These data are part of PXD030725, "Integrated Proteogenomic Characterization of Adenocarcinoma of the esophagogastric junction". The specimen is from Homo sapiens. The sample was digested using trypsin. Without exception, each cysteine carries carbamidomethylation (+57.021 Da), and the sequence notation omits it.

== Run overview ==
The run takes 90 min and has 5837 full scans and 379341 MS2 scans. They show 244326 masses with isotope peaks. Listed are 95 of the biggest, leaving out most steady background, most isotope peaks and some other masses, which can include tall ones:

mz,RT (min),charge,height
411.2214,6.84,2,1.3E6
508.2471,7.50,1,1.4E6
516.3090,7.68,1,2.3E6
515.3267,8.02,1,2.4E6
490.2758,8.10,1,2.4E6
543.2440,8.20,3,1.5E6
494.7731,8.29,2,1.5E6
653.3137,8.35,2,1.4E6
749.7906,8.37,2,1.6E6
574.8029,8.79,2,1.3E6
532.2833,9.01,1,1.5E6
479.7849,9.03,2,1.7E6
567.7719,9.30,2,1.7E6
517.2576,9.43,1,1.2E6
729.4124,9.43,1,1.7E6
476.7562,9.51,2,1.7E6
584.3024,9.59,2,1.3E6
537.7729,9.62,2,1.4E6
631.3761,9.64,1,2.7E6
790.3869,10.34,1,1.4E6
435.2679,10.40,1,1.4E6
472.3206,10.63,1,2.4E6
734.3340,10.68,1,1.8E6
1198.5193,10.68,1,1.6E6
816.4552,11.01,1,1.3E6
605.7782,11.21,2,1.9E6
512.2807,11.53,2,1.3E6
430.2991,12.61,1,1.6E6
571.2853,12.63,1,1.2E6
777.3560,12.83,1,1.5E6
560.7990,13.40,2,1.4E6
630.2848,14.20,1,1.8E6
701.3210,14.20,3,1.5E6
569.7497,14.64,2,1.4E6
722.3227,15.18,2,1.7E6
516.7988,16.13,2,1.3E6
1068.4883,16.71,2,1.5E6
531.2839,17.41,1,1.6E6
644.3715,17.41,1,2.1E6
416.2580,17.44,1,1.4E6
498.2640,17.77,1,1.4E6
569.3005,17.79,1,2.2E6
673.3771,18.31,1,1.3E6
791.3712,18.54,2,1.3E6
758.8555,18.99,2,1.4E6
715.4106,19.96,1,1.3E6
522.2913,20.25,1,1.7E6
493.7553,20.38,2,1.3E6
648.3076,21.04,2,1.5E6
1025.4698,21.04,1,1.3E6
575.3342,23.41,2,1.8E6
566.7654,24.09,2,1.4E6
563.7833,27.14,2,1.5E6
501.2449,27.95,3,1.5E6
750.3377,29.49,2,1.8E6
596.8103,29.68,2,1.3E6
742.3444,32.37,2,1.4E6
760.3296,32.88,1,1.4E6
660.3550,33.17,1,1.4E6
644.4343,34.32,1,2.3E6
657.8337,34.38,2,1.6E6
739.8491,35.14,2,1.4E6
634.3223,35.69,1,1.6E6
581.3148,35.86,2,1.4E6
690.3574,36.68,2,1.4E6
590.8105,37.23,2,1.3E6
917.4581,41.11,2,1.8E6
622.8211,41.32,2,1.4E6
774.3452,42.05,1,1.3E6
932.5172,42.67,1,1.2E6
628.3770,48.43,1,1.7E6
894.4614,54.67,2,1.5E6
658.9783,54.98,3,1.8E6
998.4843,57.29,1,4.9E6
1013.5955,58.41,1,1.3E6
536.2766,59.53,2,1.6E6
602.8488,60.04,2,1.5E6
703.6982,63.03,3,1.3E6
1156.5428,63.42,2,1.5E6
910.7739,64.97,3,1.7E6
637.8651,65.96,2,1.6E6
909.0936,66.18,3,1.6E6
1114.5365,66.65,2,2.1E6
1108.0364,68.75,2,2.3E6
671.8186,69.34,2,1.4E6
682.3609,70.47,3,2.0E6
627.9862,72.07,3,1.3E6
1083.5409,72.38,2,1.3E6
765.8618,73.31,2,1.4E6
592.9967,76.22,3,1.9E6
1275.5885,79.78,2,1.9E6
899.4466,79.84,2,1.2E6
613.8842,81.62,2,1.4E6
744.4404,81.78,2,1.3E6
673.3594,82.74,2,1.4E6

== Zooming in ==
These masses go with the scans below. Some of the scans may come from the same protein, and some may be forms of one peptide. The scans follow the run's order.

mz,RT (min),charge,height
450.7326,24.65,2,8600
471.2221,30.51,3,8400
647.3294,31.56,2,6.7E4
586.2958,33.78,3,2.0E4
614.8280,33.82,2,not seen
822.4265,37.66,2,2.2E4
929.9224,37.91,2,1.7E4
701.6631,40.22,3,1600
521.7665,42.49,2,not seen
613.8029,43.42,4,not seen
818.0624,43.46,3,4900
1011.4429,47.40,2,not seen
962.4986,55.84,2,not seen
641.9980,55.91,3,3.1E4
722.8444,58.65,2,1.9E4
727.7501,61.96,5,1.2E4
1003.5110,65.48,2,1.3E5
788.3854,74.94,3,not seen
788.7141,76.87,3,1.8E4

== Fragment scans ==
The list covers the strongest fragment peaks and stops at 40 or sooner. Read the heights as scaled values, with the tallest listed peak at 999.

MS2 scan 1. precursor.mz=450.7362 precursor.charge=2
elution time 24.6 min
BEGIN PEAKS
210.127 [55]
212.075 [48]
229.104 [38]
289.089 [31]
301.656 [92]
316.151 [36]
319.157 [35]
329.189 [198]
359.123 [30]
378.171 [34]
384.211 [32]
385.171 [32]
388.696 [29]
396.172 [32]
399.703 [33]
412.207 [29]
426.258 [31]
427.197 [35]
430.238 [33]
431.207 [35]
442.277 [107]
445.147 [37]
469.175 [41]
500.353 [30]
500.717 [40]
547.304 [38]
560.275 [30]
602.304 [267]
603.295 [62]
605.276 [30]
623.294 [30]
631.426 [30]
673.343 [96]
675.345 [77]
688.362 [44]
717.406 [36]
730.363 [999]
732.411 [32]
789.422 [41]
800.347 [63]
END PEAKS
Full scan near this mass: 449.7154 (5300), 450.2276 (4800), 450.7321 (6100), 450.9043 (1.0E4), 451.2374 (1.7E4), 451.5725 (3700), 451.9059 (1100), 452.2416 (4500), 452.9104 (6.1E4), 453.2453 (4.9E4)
Peak identities: 329.189 (y3) | 442.277 (y4) | 602.304 (y5) | 301.656 (y5++) | 673.343 (y6) | 730.363 (y7)
Candidate: GLGACLGPR (0.99)

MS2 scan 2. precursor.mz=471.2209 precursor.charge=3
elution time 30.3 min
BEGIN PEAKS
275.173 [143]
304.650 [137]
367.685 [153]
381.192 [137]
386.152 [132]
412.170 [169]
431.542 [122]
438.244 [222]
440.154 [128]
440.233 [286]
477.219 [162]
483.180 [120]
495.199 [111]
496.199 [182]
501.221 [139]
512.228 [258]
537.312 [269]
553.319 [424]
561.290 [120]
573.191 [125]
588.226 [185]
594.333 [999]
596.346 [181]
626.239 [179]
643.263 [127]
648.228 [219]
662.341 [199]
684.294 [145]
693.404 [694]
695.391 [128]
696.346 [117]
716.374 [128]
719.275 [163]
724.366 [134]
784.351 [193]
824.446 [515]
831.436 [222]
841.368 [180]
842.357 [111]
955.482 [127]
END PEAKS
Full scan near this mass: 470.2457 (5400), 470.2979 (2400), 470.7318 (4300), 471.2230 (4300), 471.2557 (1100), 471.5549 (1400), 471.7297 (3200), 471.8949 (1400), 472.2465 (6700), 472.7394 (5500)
Peak identities: 438.244 (y4) | 537.312 (y5) | 594.333 (y6) | 693.404 (y7) | 824.446 (y8) | 955.482 (y9) | 588.226 (b6) | 719.275 (b7) | 440.154 (b5-NH3) | 386.152 (int GT[-18.0106]NM)
Candidate: AGT[-18.0106]NMMMVGVHGPK (0.35)

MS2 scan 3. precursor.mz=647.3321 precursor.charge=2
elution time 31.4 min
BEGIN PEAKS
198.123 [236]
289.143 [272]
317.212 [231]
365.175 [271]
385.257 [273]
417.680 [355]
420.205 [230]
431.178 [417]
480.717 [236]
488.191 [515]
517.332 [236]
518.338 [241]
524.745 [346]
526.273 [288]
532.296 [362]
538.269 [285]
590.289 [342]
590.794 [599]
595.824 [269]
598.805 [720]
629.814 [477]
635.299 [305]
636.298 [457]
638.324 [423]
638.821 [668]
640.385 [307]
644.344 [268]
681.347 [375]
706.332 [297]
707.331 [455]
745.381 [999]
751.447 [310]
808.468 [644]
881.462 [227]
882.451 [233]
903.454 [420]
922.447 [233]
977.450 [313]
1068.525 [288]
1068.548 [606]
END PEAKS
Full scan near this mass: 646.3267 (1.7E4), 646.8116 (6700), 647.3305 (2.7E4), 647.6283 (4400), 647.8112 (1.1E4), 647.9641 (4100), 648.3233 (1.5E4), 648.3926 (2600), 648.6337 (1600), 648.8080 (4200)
Peak identities: 317.212 (y3) | 517.332 (y5) | 751.447 (y7) | 808.468 (y8) | 1068.548 (y10) | 598.805 (y11++) | 977.450 (b9) | 524.745 (b10++) | 526.273 (y10-NH3++) | 590.289 (y11-NH3++) | 431.178 (b8-NH3++) | 480.717 (b9-NH3++) | 198.123 (a2) | 638.324 (p-H2O++) | 638.821 (p-NH3++)
Candidate: PQEMGPHTVAVK (0.99)

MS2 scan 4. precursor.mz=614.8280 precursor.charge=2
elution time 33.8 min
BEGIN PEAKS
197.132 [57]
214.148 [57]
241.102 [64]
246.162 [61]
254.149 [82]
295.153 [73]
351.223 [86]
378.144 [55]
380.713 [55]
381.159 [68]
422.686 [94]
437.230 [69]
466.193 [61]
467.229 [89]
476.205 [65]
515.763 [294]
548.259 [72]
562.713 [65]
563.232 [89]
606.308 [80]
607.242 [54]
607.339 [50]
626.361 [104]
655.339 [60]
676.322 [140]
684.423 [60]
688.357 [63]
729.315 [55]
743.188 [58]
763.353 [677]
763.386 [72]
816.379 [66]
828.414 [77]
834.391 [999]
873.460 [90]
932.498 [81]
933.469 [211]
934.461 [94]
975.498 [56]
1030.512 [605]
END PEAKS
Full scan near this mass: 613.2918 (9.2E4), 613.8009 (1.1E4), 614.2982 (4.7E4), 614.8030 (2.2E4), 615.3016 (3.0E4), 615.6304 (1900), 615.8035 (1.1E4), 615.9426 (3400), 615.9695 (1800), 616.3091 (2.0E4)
Peak identities: 476.205 (y4) | 563.232 (y5) | 676.322 (y6) | 763.353 (y7) | 834.391 (y8) | 933.469 (y9) | 467.229 (y9++) | 1030.512 (y10) | 515.763 (y10++) | 816.379 (y8-H2O) | 606.308 (p-NH3++)
Candidate: VVPVASLSDDAR (0.99)

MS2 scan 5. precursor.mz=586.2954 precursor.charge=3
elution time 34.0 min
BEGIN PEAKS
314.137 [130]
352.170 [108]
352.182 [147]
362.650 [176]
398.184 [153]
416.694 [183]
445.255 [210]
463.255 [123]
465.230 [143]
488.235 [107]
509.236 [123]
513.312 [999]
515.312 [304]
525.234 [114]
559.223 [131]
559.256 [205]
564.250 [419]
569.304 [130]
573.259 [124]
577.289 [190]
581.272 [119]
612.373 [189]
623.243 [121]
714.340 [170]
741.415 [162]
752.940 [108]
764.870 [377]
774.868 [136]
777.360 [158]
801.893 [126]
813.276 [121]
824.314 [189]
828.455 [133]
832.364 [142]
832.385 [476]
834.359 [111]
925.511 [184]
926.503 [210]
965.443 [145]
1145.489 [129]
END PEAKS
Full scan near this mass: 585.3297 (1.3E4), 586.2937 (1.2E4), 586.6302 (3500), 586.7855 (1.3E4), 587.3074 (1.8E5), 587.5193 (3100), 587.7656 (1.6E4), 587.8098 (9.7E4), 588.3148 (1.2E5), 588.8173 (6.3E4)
Peak identities: 513.312 (y4) | 612.373 (y5) | 741.415 (y6) | 828.455 (y7) | 925.511 (y8) | 463.255 (y8++) | 445.255 (b4) | 352.170 (b6++) | 832.385 (b7) | 416.694 (b7++) | 465.230 (b8++) | 1145.489 (b10) | 573.259 (b10++) | 764.870 (y13-H2O++) | 564.250 (b10-H2O++)
Candidate: PLPHEEEPSEVPQLR (0.99)

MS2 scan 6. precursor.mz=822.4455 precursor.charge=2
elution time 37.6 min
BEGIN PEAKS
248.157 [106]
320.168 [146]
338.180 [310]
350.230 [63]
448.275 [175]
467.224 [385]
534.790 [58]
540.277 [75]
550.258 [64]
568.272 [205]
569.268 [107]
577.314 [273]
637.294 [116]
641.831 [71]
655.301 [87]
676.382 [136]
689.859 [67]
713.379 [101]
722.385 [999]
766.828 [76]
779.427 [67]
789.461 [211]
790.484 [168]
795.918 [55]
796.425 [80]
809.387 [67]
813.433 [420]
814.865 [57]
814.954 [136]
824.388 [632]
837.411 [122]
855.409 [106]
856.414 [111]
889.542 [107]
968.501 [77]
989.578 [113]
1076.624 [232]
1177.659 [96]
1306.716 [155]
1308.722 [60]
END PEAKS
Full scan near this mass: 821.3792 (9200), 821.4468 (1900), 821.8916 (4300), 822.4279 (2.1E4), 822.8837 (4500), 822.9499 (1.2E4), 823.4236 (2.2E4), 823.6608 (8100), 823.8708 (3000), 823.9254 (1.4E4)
Peak identities: 248.157 (y2) | 448.275 (y4) | 577.314 (y5) | 676.382 (y6) | 789.461 (y7) | 989.578 (y9) | 1076.624 (y10) | 1177.659 (y11) | 1306.716 (y12) | 722.385 (y13++) | 338.180 (b3) | 467.224 (b4) | 568.272 (b5) | 655.301 (b6) | 855.409 (b8) | 968.501 (b9) | 713.379 (y13-H2O++) | 320.168 (b3-H2O) | 550.258 (b5-H2O) | 637.294 (b6-H2O) | 837.411 (b8-H2O) | 689.859 (b13-H2O++) | 540.277 (a5) | 813.433 (p-H2O++) | 856.414 (b8 iso1)
Candidate: SLHETSTVLVETVTK (0.99)

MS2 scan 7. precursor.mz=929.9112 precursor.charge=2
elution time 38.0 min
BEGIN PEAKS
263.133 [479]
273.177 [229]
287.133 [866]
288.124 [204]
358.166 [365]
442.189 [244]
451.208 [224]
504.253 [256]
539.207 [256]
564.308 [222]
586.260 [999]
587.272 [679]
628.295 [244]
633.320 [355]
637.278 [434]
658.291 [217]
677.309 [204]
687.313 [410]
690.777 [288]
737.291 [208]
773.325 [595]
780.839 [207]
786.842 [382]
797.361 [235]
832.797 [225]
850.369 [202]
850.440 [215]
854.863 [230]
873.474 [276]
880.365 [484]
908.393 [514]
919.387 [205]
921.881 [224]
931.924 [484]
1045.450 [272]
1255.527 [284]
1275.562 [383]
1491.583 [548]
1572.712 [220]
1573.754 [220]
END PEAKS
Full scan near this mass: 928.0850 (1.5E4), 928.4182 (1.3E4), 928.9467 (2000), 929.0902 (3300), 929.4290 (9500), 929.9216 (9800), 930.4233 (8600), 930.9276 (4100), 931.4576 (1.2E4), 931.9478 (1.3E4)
Peak identities: 287.133 (y3) | 358.166 (y4) | 586.260 (y6) | 687.313 (y7) | 850.369 (y8) | 908.393 (b8) | 637.278 (b11++) | 1572.712 (b14) | 786.842 (b14++) | 1255.527 (b11-H2O) | 854.863 (b16-H2O++)
Candidate: ECPEGHVVTYTPMAPGN (0.75)

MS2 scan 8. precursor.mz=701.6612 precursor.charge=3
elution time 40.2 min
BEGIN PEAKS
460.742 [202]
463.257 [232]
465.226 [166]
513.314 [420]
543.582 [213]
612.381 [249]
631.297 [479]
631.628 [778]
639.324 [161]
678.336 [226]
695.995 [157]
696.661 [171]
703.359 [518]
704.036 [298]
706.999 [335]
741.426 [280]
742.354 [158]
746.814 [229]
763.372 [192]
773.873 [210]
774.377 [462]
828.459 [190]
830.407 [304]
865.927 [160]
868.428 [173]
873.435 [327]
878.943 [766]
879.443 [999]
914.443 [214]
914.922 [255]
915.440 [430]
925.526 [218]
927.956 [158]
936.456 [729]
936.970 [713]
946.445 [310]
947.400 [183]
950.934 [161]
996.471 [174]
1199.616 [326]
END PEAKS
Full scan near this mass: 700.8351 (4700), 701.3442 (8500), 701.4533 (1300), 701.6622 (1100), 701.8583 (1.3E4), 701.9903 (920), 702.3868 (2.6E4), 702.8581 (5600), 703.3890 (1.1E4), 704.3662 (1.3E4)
Relative to scan 5, the neutral mass is about 346.10 Da heavier. Shared peaks include scan 5's y4, y5, y6, y7, y8 and y8++.
Peak identities: 513.314 (y4) | 612.381 (y5) | 741.426 (y6) | 828.459 (y7) | 925.526 (y8) | 463.257 (y8++) | 773.873 (y13++) | 830.407 (y14++) | 878.943 (y15++) | 936.456 (y16++) | 927.956 (y16-NH3++) | 695.995 (p-NH3+++) | 879.443 (y15++ iso1)
Candidate: ACDPLPHEEEPSEVPQLR (0.99)

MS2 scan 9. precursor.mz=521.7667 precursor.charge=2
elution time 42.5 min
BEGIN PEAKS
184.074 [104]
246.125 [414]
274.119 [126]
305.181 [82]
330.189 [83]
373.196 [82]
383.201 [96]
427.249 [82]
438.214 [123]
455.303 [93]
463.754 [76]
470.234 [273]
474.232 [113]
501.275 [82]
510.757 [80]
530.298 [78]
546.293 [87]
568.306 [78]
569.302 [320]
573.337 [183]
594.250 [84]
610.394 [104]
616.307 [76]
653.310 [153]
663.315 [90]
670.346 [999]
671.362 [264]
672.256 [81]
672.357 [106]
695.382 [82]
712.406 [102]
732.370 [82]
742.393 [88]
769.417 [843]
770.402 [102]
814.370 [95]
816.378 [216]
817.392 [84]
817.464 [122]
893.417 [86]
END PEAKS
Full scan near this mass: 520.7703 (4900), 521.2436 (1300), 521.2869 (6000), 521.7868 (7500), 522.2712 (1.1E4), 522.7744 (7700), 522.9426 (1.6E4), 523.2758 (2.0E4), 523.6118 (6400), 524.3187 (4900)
Peak identities: 383.201 (y4) | 470.234 (y5) | 569.302 (y6) | 670.346 (y7) | 769.417 (y8) | 274.119 (b2) | 474.232 (b4) | 246.125 (a2)
Candidate: CLVTVSIGGH (0.99)

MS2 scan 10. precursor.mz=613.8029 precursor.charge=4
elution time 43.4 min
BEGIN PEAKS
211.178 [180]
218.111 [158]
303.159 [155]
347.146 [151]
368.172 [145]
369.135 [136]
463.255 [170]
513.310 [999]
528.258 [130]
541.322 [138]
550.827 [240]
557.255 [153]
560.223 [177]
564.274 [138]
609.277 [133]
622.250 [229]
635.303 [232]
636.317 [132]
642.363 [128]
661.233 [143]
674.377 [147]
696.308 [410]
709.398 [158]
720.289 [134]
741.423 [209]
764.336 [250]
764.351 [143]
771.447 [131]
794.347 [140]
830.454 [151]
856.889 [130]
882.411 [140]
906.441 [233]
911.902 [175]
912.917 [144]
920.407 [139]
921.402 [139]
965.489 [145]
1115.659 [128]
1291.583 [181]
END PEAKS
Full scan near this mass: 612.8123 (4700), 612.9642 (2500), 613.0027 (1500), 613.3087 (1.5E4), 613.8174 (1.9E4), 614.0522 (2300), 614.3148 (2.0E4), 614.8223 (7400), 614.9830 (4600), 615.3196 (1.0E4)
Compared with scan 8, the neutral mass is about 349.22 Da heavier. Shared peaks include scan 8's y4, y6 and y8++.
Peak identities: 513.310 (y4) | 741.423 (y6) | 463.255 (y8++) | 696.308 (b6) | 906.441 (b8) | 635.303 (b11++) | 764.351 (b13++) | 911.902 (b16-H2O++)
Candidate: HVLACDPLPHEEEPSEVPQLR (0.90)

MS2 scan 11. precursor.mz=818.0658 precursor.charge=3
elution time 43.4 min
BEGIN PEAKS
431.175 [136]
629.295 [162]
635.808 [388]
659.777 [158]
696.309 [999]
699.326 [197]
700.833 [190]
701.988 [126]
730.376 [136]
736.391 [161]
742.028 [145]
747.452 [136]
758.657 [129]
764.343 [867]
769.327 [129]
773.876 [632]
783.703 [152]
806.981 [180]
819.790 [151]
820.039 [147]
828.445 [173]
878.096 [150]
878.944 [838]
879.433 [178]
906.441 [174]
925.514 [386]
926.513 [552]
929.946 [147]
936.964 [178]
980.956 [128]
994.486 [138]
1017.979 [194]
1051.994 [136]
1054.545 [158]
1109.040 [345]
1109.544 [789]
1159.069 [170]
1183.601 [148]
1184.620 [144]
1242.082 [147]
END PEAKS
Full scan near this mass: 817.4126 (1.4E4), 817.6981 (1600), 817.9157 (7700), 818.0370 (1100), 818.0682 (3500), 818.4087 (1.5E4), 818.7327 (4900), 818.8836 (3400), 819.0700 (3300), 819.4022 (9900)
Same neutral mass as scan 10, in a different charge state and at about the same time. Shared peaks include that scan's b6, b8 and b13++.
Peak identities: 828.445 (y7) | 925.514 (y8) | 1054.545 (y9) | 1183.601 (y10) | 773.876 (y13++) | 878.944 (y15++) | 1051.994 (y18++) | 696.309 (b6) | 906.441 (b8) | 764.343 (b13++)
Candidate: HVLACDPLPHEEEPSEVPQLR (0.90)

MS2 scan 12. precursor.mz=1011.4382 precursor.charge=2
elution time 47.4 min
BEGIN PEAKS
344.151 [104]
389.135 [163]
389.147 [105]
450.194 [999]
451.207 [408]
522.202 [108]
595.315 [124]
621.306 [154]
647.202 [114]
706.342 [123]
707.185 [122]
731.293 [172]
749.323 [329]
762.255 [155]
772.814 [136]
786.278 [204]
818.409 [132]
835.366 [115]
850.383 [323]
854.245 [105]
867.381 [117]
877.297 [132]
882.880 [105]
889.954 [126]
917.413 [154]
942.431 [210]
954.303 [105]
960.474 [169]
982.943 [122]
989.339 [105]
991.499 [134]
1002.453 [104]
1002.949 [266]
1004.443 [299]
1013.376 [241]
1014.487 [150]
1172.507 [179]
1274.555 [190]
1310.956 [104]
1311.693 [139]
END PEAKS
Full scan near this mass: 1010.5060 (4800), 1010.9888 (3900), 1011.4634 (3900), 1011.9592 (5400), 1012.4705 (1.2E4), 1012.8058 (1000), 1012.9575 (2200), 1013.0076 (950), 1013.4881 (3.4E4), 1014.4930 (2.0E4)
Peak identities: 450.194 (y4) | 749.323 (y7) | 850.383 (y8) | 1172.507 (b10) | 835.366 (b15++) | 1002.453 (p-H2O++)
Candidate: ECPEGHVVTYTPMAPGNY (0.50)

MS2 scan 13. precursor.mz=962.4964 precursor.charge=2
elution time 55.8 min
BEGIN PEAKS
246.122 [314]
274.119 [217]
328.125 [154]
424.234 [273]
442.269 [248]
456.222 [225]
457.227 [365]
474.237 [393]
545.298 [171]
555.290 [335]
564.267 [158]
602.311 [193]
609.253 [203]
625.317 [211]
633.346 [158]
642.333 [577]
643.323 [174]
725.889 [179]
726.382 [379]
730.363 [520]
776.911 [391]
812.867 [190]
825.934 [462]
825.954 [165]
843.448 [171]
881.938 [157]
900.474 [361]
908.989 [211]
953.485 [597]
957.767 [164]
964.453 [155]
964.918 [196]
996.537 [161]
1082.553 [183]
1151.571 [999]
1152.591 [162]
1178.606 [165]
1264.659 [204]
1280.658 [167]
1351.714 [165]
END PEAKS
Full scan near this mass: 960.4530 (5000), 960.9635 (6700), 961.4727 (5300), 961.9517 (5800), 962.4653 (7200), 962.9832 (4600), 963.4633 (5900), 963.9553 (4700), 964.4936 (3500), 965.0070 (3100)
Compared with scan 9, the neutral mass is about 881.46 Da heavier. The peaks in common include that scan's b2 and b4. Moved by the same mass: scan 9's y4 to 1264.659 (y13 here), y5 to 1351.714 (y14 here).
Peak identities: 442.269 (y4) | 602.311 (y5) | 730.363 (y7) | 843.448 (y8) | 900.474 (y9) | 1151.571 (y12) | 1264.659 (y13) | 1351.714 (y14) | 725.889 (y15++) | 825.934 (y17++) | 274.119 (b2) | 474.237 (b4) | 456.222 (b4-H2O) | 555.290 (b5-H2O) | 642.333 (b6-H2O) | 246.122 (a2) | 953.485 (p-H2O++)
Candidate: CLVTVSIGGHGLGACLGPR (0.99)

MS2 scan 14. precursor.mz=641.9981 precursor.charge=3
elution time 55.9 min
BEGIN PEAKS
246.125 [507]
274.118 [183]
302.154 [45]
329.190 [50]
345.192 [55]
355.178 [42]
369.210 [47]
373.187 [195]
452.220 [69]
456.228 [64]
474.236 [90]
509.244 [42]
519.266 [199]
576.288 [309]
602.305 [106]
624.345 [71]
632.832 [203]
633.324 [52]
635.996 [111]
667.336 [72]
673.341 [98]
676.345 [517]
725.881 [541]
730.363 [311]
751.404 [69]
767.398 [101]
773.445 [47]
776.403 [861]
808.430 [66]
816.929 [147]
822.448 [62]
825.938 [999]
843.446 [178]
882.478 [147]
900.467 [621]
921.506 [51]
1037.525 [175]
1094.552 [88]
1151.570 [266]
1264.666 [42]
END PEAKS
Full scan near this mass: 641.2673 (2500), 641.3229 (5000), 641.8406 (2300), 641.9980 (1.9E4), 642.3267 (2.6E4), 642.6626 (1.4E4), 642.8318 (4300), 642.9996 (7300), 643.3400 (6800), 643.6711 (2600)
Same neutral mass as scan 13, in a different charge state and at about the same time. The peaks in common include scan 13's b4, y5, y7, y8, y9, y12, y15++ and y17++.
Peak identities: 329.190 (y3) | 602.305 (y5) | 673.341 (y6) | 730.363 (y7) | 843.446 (y8) | 900.467 (y9) | 1037.525 (y10) | 519.266 (y10++) | 1094.552 (y11) | 1151.570 (y12) | 576.288 (y12++) | 632.832 (y13++) | 676.345 (y14++) | 725.881 (y15++) | 776.403 (y16++) | 825.938 (y17++) | 882.478 (y18++) | 274.118 (b2) | 373.187 (b3) | 474.236 (b4) | 667.336 (y14-H2O++) | 767.398 (y16-H2O++) | 816.929 (y17-H2O++) | 355.178 (b3-H2O) | 456.228 (b4-H2O) | 246.125 (a2) | 345.192 (a3) | 635.996 (p-H2O+++)
Candidate: CLVTVSIGGHGLGACLGPR (0.99)

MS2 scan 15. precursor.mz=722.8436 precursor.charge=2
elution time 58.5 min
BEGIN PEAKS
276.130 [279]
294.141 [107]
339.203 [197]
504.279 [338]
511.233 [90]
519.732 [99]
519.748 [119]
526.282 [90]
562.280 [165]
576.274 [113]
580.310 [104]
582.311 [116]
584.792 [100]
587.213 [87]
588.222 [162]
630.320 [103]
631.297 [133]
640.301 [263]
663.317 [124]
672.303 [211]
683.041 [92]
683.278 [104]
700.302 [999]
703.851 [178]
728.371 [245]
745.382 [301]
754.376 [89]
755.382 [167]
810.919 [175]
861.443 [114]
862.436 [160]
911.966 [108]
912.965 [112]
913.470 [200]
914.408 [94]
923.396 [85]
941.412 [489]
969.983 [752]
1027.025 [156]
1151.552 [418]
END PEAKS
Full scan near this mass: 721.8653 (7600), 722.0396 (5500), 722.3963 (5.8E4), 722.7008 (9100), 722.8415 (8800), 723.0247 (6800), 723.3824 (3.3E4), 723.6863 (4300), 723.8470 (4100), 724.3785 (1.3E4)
Peak identities: 294.141 (y2) | 504.279 (y4) | 745.382 (y7) | 587.213 (b5) | 700.302 (b6) | 941.412 (b9) | 519.732 (b10++) | 1151.552 (b11) | 576.274 (b11++) | 640.301 (b12++) | 276.130 (y2-H2O) | 630.320 (y6-H2O) | 631.297 (y6-NH3) | 683.278 (b6-NH3) | 923.396 (b9-H2O) | 672.303 (a6)
Candidate: YDGNHIPGSPLQF (0.99)

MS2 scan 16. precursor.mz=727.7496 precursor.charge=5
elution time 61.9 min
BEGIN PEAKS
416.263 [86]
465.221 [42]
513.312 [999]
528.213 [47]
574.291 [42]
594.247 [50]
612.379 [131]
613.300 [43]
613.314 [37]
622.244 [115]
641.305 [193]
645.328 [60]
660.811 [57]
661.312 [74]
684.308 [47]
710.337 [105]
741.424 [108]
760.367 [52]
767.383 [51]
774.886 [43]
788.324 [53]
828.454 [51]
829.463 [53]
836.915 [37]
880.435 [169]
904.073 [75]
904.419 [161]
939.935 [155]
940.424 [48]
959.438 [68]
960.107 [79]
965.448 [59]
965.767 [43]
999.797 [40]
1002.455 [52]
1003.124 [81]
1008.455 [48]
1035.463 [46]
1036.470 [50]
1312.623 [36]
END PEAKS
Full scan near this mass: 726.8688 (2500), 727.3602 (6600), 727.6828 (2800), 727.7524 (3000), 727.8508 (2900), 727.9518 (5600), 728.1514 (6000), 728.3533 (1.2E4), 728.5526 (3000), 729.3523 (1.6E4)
Compared with scan 8, this peptide measures about 1531.75 Da heavier. Recurring here: that scan's y4, y5, y6 and y7.
Peak identities: 416.263 (y3) | 513.312 (y4) | 612.379 (y5) | 741.424 (y6) | 828.454 (y7) | 1312.623 (y11) | 528.213 (b5) | 641.305 (b6) | 1036.470 (b10) | 660.811 (b12++) | 710.337 (b13++) | 939.935 (b17++) | 904.073 (b24+++) | 965.448 (b26+++) | 1008.455 (b27+++) | 622.244 (int PHEEE) | 661.312 (b12++ iso1) | 829.463 (y7 iso1)
Candidate: FGGEHIPNSPFHVLACDPLPHEEEPSEVPQLR (0.90)

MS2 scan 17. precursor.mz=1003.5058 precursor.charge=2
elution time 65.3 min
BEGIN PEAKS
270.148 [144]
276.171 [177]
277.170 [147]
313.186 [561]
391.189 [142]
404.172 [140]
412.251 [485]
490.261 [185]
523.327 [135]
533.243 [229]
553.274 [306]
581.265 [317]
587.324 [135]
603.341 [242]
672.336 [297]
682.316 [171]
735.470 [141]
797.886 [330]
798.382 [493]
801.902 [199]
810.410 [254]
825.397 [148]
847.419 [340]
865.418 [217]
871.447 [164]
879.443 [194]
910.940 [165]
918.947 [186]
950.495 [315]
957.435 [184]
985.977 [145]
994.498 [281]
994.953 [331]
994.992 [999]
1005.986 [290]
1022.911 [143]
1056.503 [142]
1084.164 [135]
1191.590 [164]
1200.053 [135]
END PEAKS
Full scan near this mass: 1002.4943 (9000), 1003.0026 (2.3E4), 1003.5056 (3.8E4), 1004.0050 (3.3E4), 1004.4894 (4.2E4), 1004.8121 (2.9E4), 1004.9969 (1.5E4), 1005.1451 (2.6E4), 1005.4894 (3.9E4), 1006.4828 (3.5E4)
Peak identities: 276.171 (y2) | 391.189 (y3) | 490.261 (y4) | 603.341 (y5) | 879.443 (y7) | 950.495 (y8) | 810.410 (y14++) | 581.265 (b6) | 682.316 (b7) | 957.435 (b9) | 1056.503 (b10) | 801.902 (y14-NH3++) | 553.274 (a6) | 994.498 (p-H2O++) | 994.992 (p-NH3++)
Candidate: GLSEGHTFQVAEFIVDTR (0.99)

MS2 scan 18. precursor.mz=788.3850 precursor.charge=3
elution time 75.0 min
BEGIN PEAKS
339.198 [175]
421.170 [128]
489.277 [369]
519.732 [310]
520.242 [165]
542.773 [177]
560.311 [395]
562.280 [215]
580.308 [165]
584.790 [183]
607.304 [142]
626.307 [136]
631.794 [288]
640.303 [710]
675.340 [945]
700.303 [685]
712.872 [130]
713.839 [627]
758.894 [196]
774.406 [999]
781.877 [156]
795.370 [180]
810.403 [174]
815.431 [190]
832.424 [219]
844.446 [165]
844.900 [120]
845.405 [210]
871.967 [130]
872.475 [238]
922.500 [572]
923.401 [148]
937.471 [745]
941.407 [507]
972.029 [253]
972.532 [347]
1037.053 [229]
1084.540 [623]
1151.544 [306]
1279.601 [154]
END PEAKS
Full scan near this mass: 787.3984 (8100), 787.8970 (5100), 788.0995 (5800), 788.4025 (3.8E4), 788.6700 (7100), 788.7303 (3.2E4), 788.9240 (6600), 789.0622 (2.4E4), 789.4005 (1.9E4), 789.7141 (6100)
Against scan 15, the neutral mass is about 918.46 Da heavier. Recurring here: that scan's b6, b9, b10++, b11 and b12++.
Peak identities: 489.277 (y4) | 560.311 (y5) | 675.340 (y6) | 774.406 (y7) | 937.471 (y8) | 1084.540 (y9) | 542.773 (y9++) | 832.424 (y15++) | 700.303 (b6) | 941.407 (b9) | 519.732 (b10++) | 1151.544 (b11) | 1279.601 (b12) | 640.303 (b12++) | 713.839 (b13++) | 795.370 (b14++) | 844.900 (b15++) | 923.401 (b9-H2O) | 631.794 (b12-NH3++) | 580.308 (int PGSPLQ) | 845.405 (b15++ iso1)
Candidate: YDGNHIPGSPLQFYVDAINSR (0.99)

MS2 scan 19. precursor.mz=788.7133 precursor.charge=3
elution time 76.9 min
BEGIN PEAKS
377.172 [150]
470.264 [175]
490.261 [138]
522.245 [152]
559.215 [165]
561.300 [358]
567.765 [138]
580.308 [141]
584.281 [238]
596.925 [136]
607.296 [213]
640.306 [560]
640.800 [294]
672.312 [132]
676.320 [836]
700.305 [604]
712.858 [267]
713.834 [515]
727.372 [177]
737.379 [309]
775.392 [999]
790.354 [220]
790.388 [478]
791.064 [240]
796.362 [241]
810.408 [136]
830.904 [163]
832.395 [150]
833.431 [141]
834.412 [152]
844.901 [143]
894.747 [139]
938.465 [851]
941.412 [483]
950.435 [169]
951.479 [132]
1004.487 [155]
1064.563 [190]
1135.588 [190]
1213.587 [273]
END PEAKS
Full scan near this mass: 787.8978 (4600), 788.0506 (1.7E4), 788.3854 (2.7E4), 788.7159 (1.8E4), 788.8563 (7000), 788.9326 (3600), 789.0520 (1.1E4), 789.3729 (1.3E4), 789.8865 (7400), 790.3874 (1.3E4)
Relative to scan 18, the neutral mass is about 0.98 Da heavier. Shared peaks include scan 18's b6, b9, b12++, b13++ and b15++. Shifted by that mass: scan 18's y4 to 490.261, y5 to 561.300, y6 to 676.320, y7 to 775.392, y8 to 938.465.
Peak identities: 377.172 (y3) | 490.261 (y4) | 561.300 (y5) | 676.320 (y6) | 775.392 (y7) | 938.465 (y8) | 1213.587 (y10) | 607.296 (y10++) | 700.305 (b6) | 941.412 (b9) | 640.306 (b12++) | 713.834 (b13++) | 844.901 (b15++) | 567.765 (b11-NH3++) | 672.312 (a6) | 580.308 (int PGSPLQ)
Candidate: YDGNHIPGSPLQFYVDAIN[+0.9840]SR (0.95)

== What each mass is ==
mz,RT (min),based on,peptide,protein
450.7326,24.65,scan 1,GLGACLGPR,FLNC
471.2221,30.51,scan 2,AGT[-18.0106]NMMMVGVHGPK (only a guess),"FLNC, if the peptide is right"
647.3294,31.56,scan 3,PQEMGPHTVAVK,FLNC
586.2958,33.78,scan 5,PLPHEEEPSEVPQLR,FLNC
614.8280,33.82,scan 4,VVPVASLSDDAR,FLNC
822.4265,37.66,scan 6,SLHETSTVLVETVTK,FLNC
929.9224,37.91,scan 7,ECPEGHVVTYTPMAPGN (uncertain),"FLNC, if the peptide is right"
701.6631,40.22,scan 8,ACDPLPHEEEPSEVPQLR,FLNC
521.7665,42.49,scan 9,CLVTVSIGGH,FLNC
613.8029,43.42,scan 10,HVLACDPLPHEEEPSEVPQLR,FLNC
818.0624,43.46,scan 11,HVLACDPLPHEEEPSEVPQLR,FLNC
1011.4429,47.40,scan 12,ECPEGHVVTYTPMAPGNY (uncertain),"FLNC, if the peptide is right"
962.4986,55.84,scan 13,CLVTVSIGGHGLGACLGPR,FLNC
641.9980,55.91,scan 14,CLVTVSIGGHGLGACLGPR,FLNC
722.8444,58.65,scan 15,YDGNHIPGSPLQF,FLNC
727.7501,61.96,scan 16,FGGEHIPNSPFHVLACDPLPHEEEPSEVPQLR,FLNC
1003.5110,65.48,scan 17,GLSEGHTFQVAEFIVDTR,FLNC
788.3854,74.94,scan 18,YDGNHIPGSPLQFYVDAINSR,FLNC
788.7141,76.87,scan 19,YDGNHIPGSPLQFYVDAIN[+0.9840]SR,FLNC

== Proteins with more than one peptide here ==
- Scans 1, 3, 4, 5, 6, 8, 9, 10, 11, 13, 14, 15, 16, 17, 18 and 19: 13 peptides of Filamin-C (FLNC, Q14315). These scans cover residues 1639-1657, 1720-1751, 1840-1860, 2050-2067, 2280-2291, 2398-2409 and 2602-2616 of its 2725 residues. Scans 2, 7 and 12 may belong here too.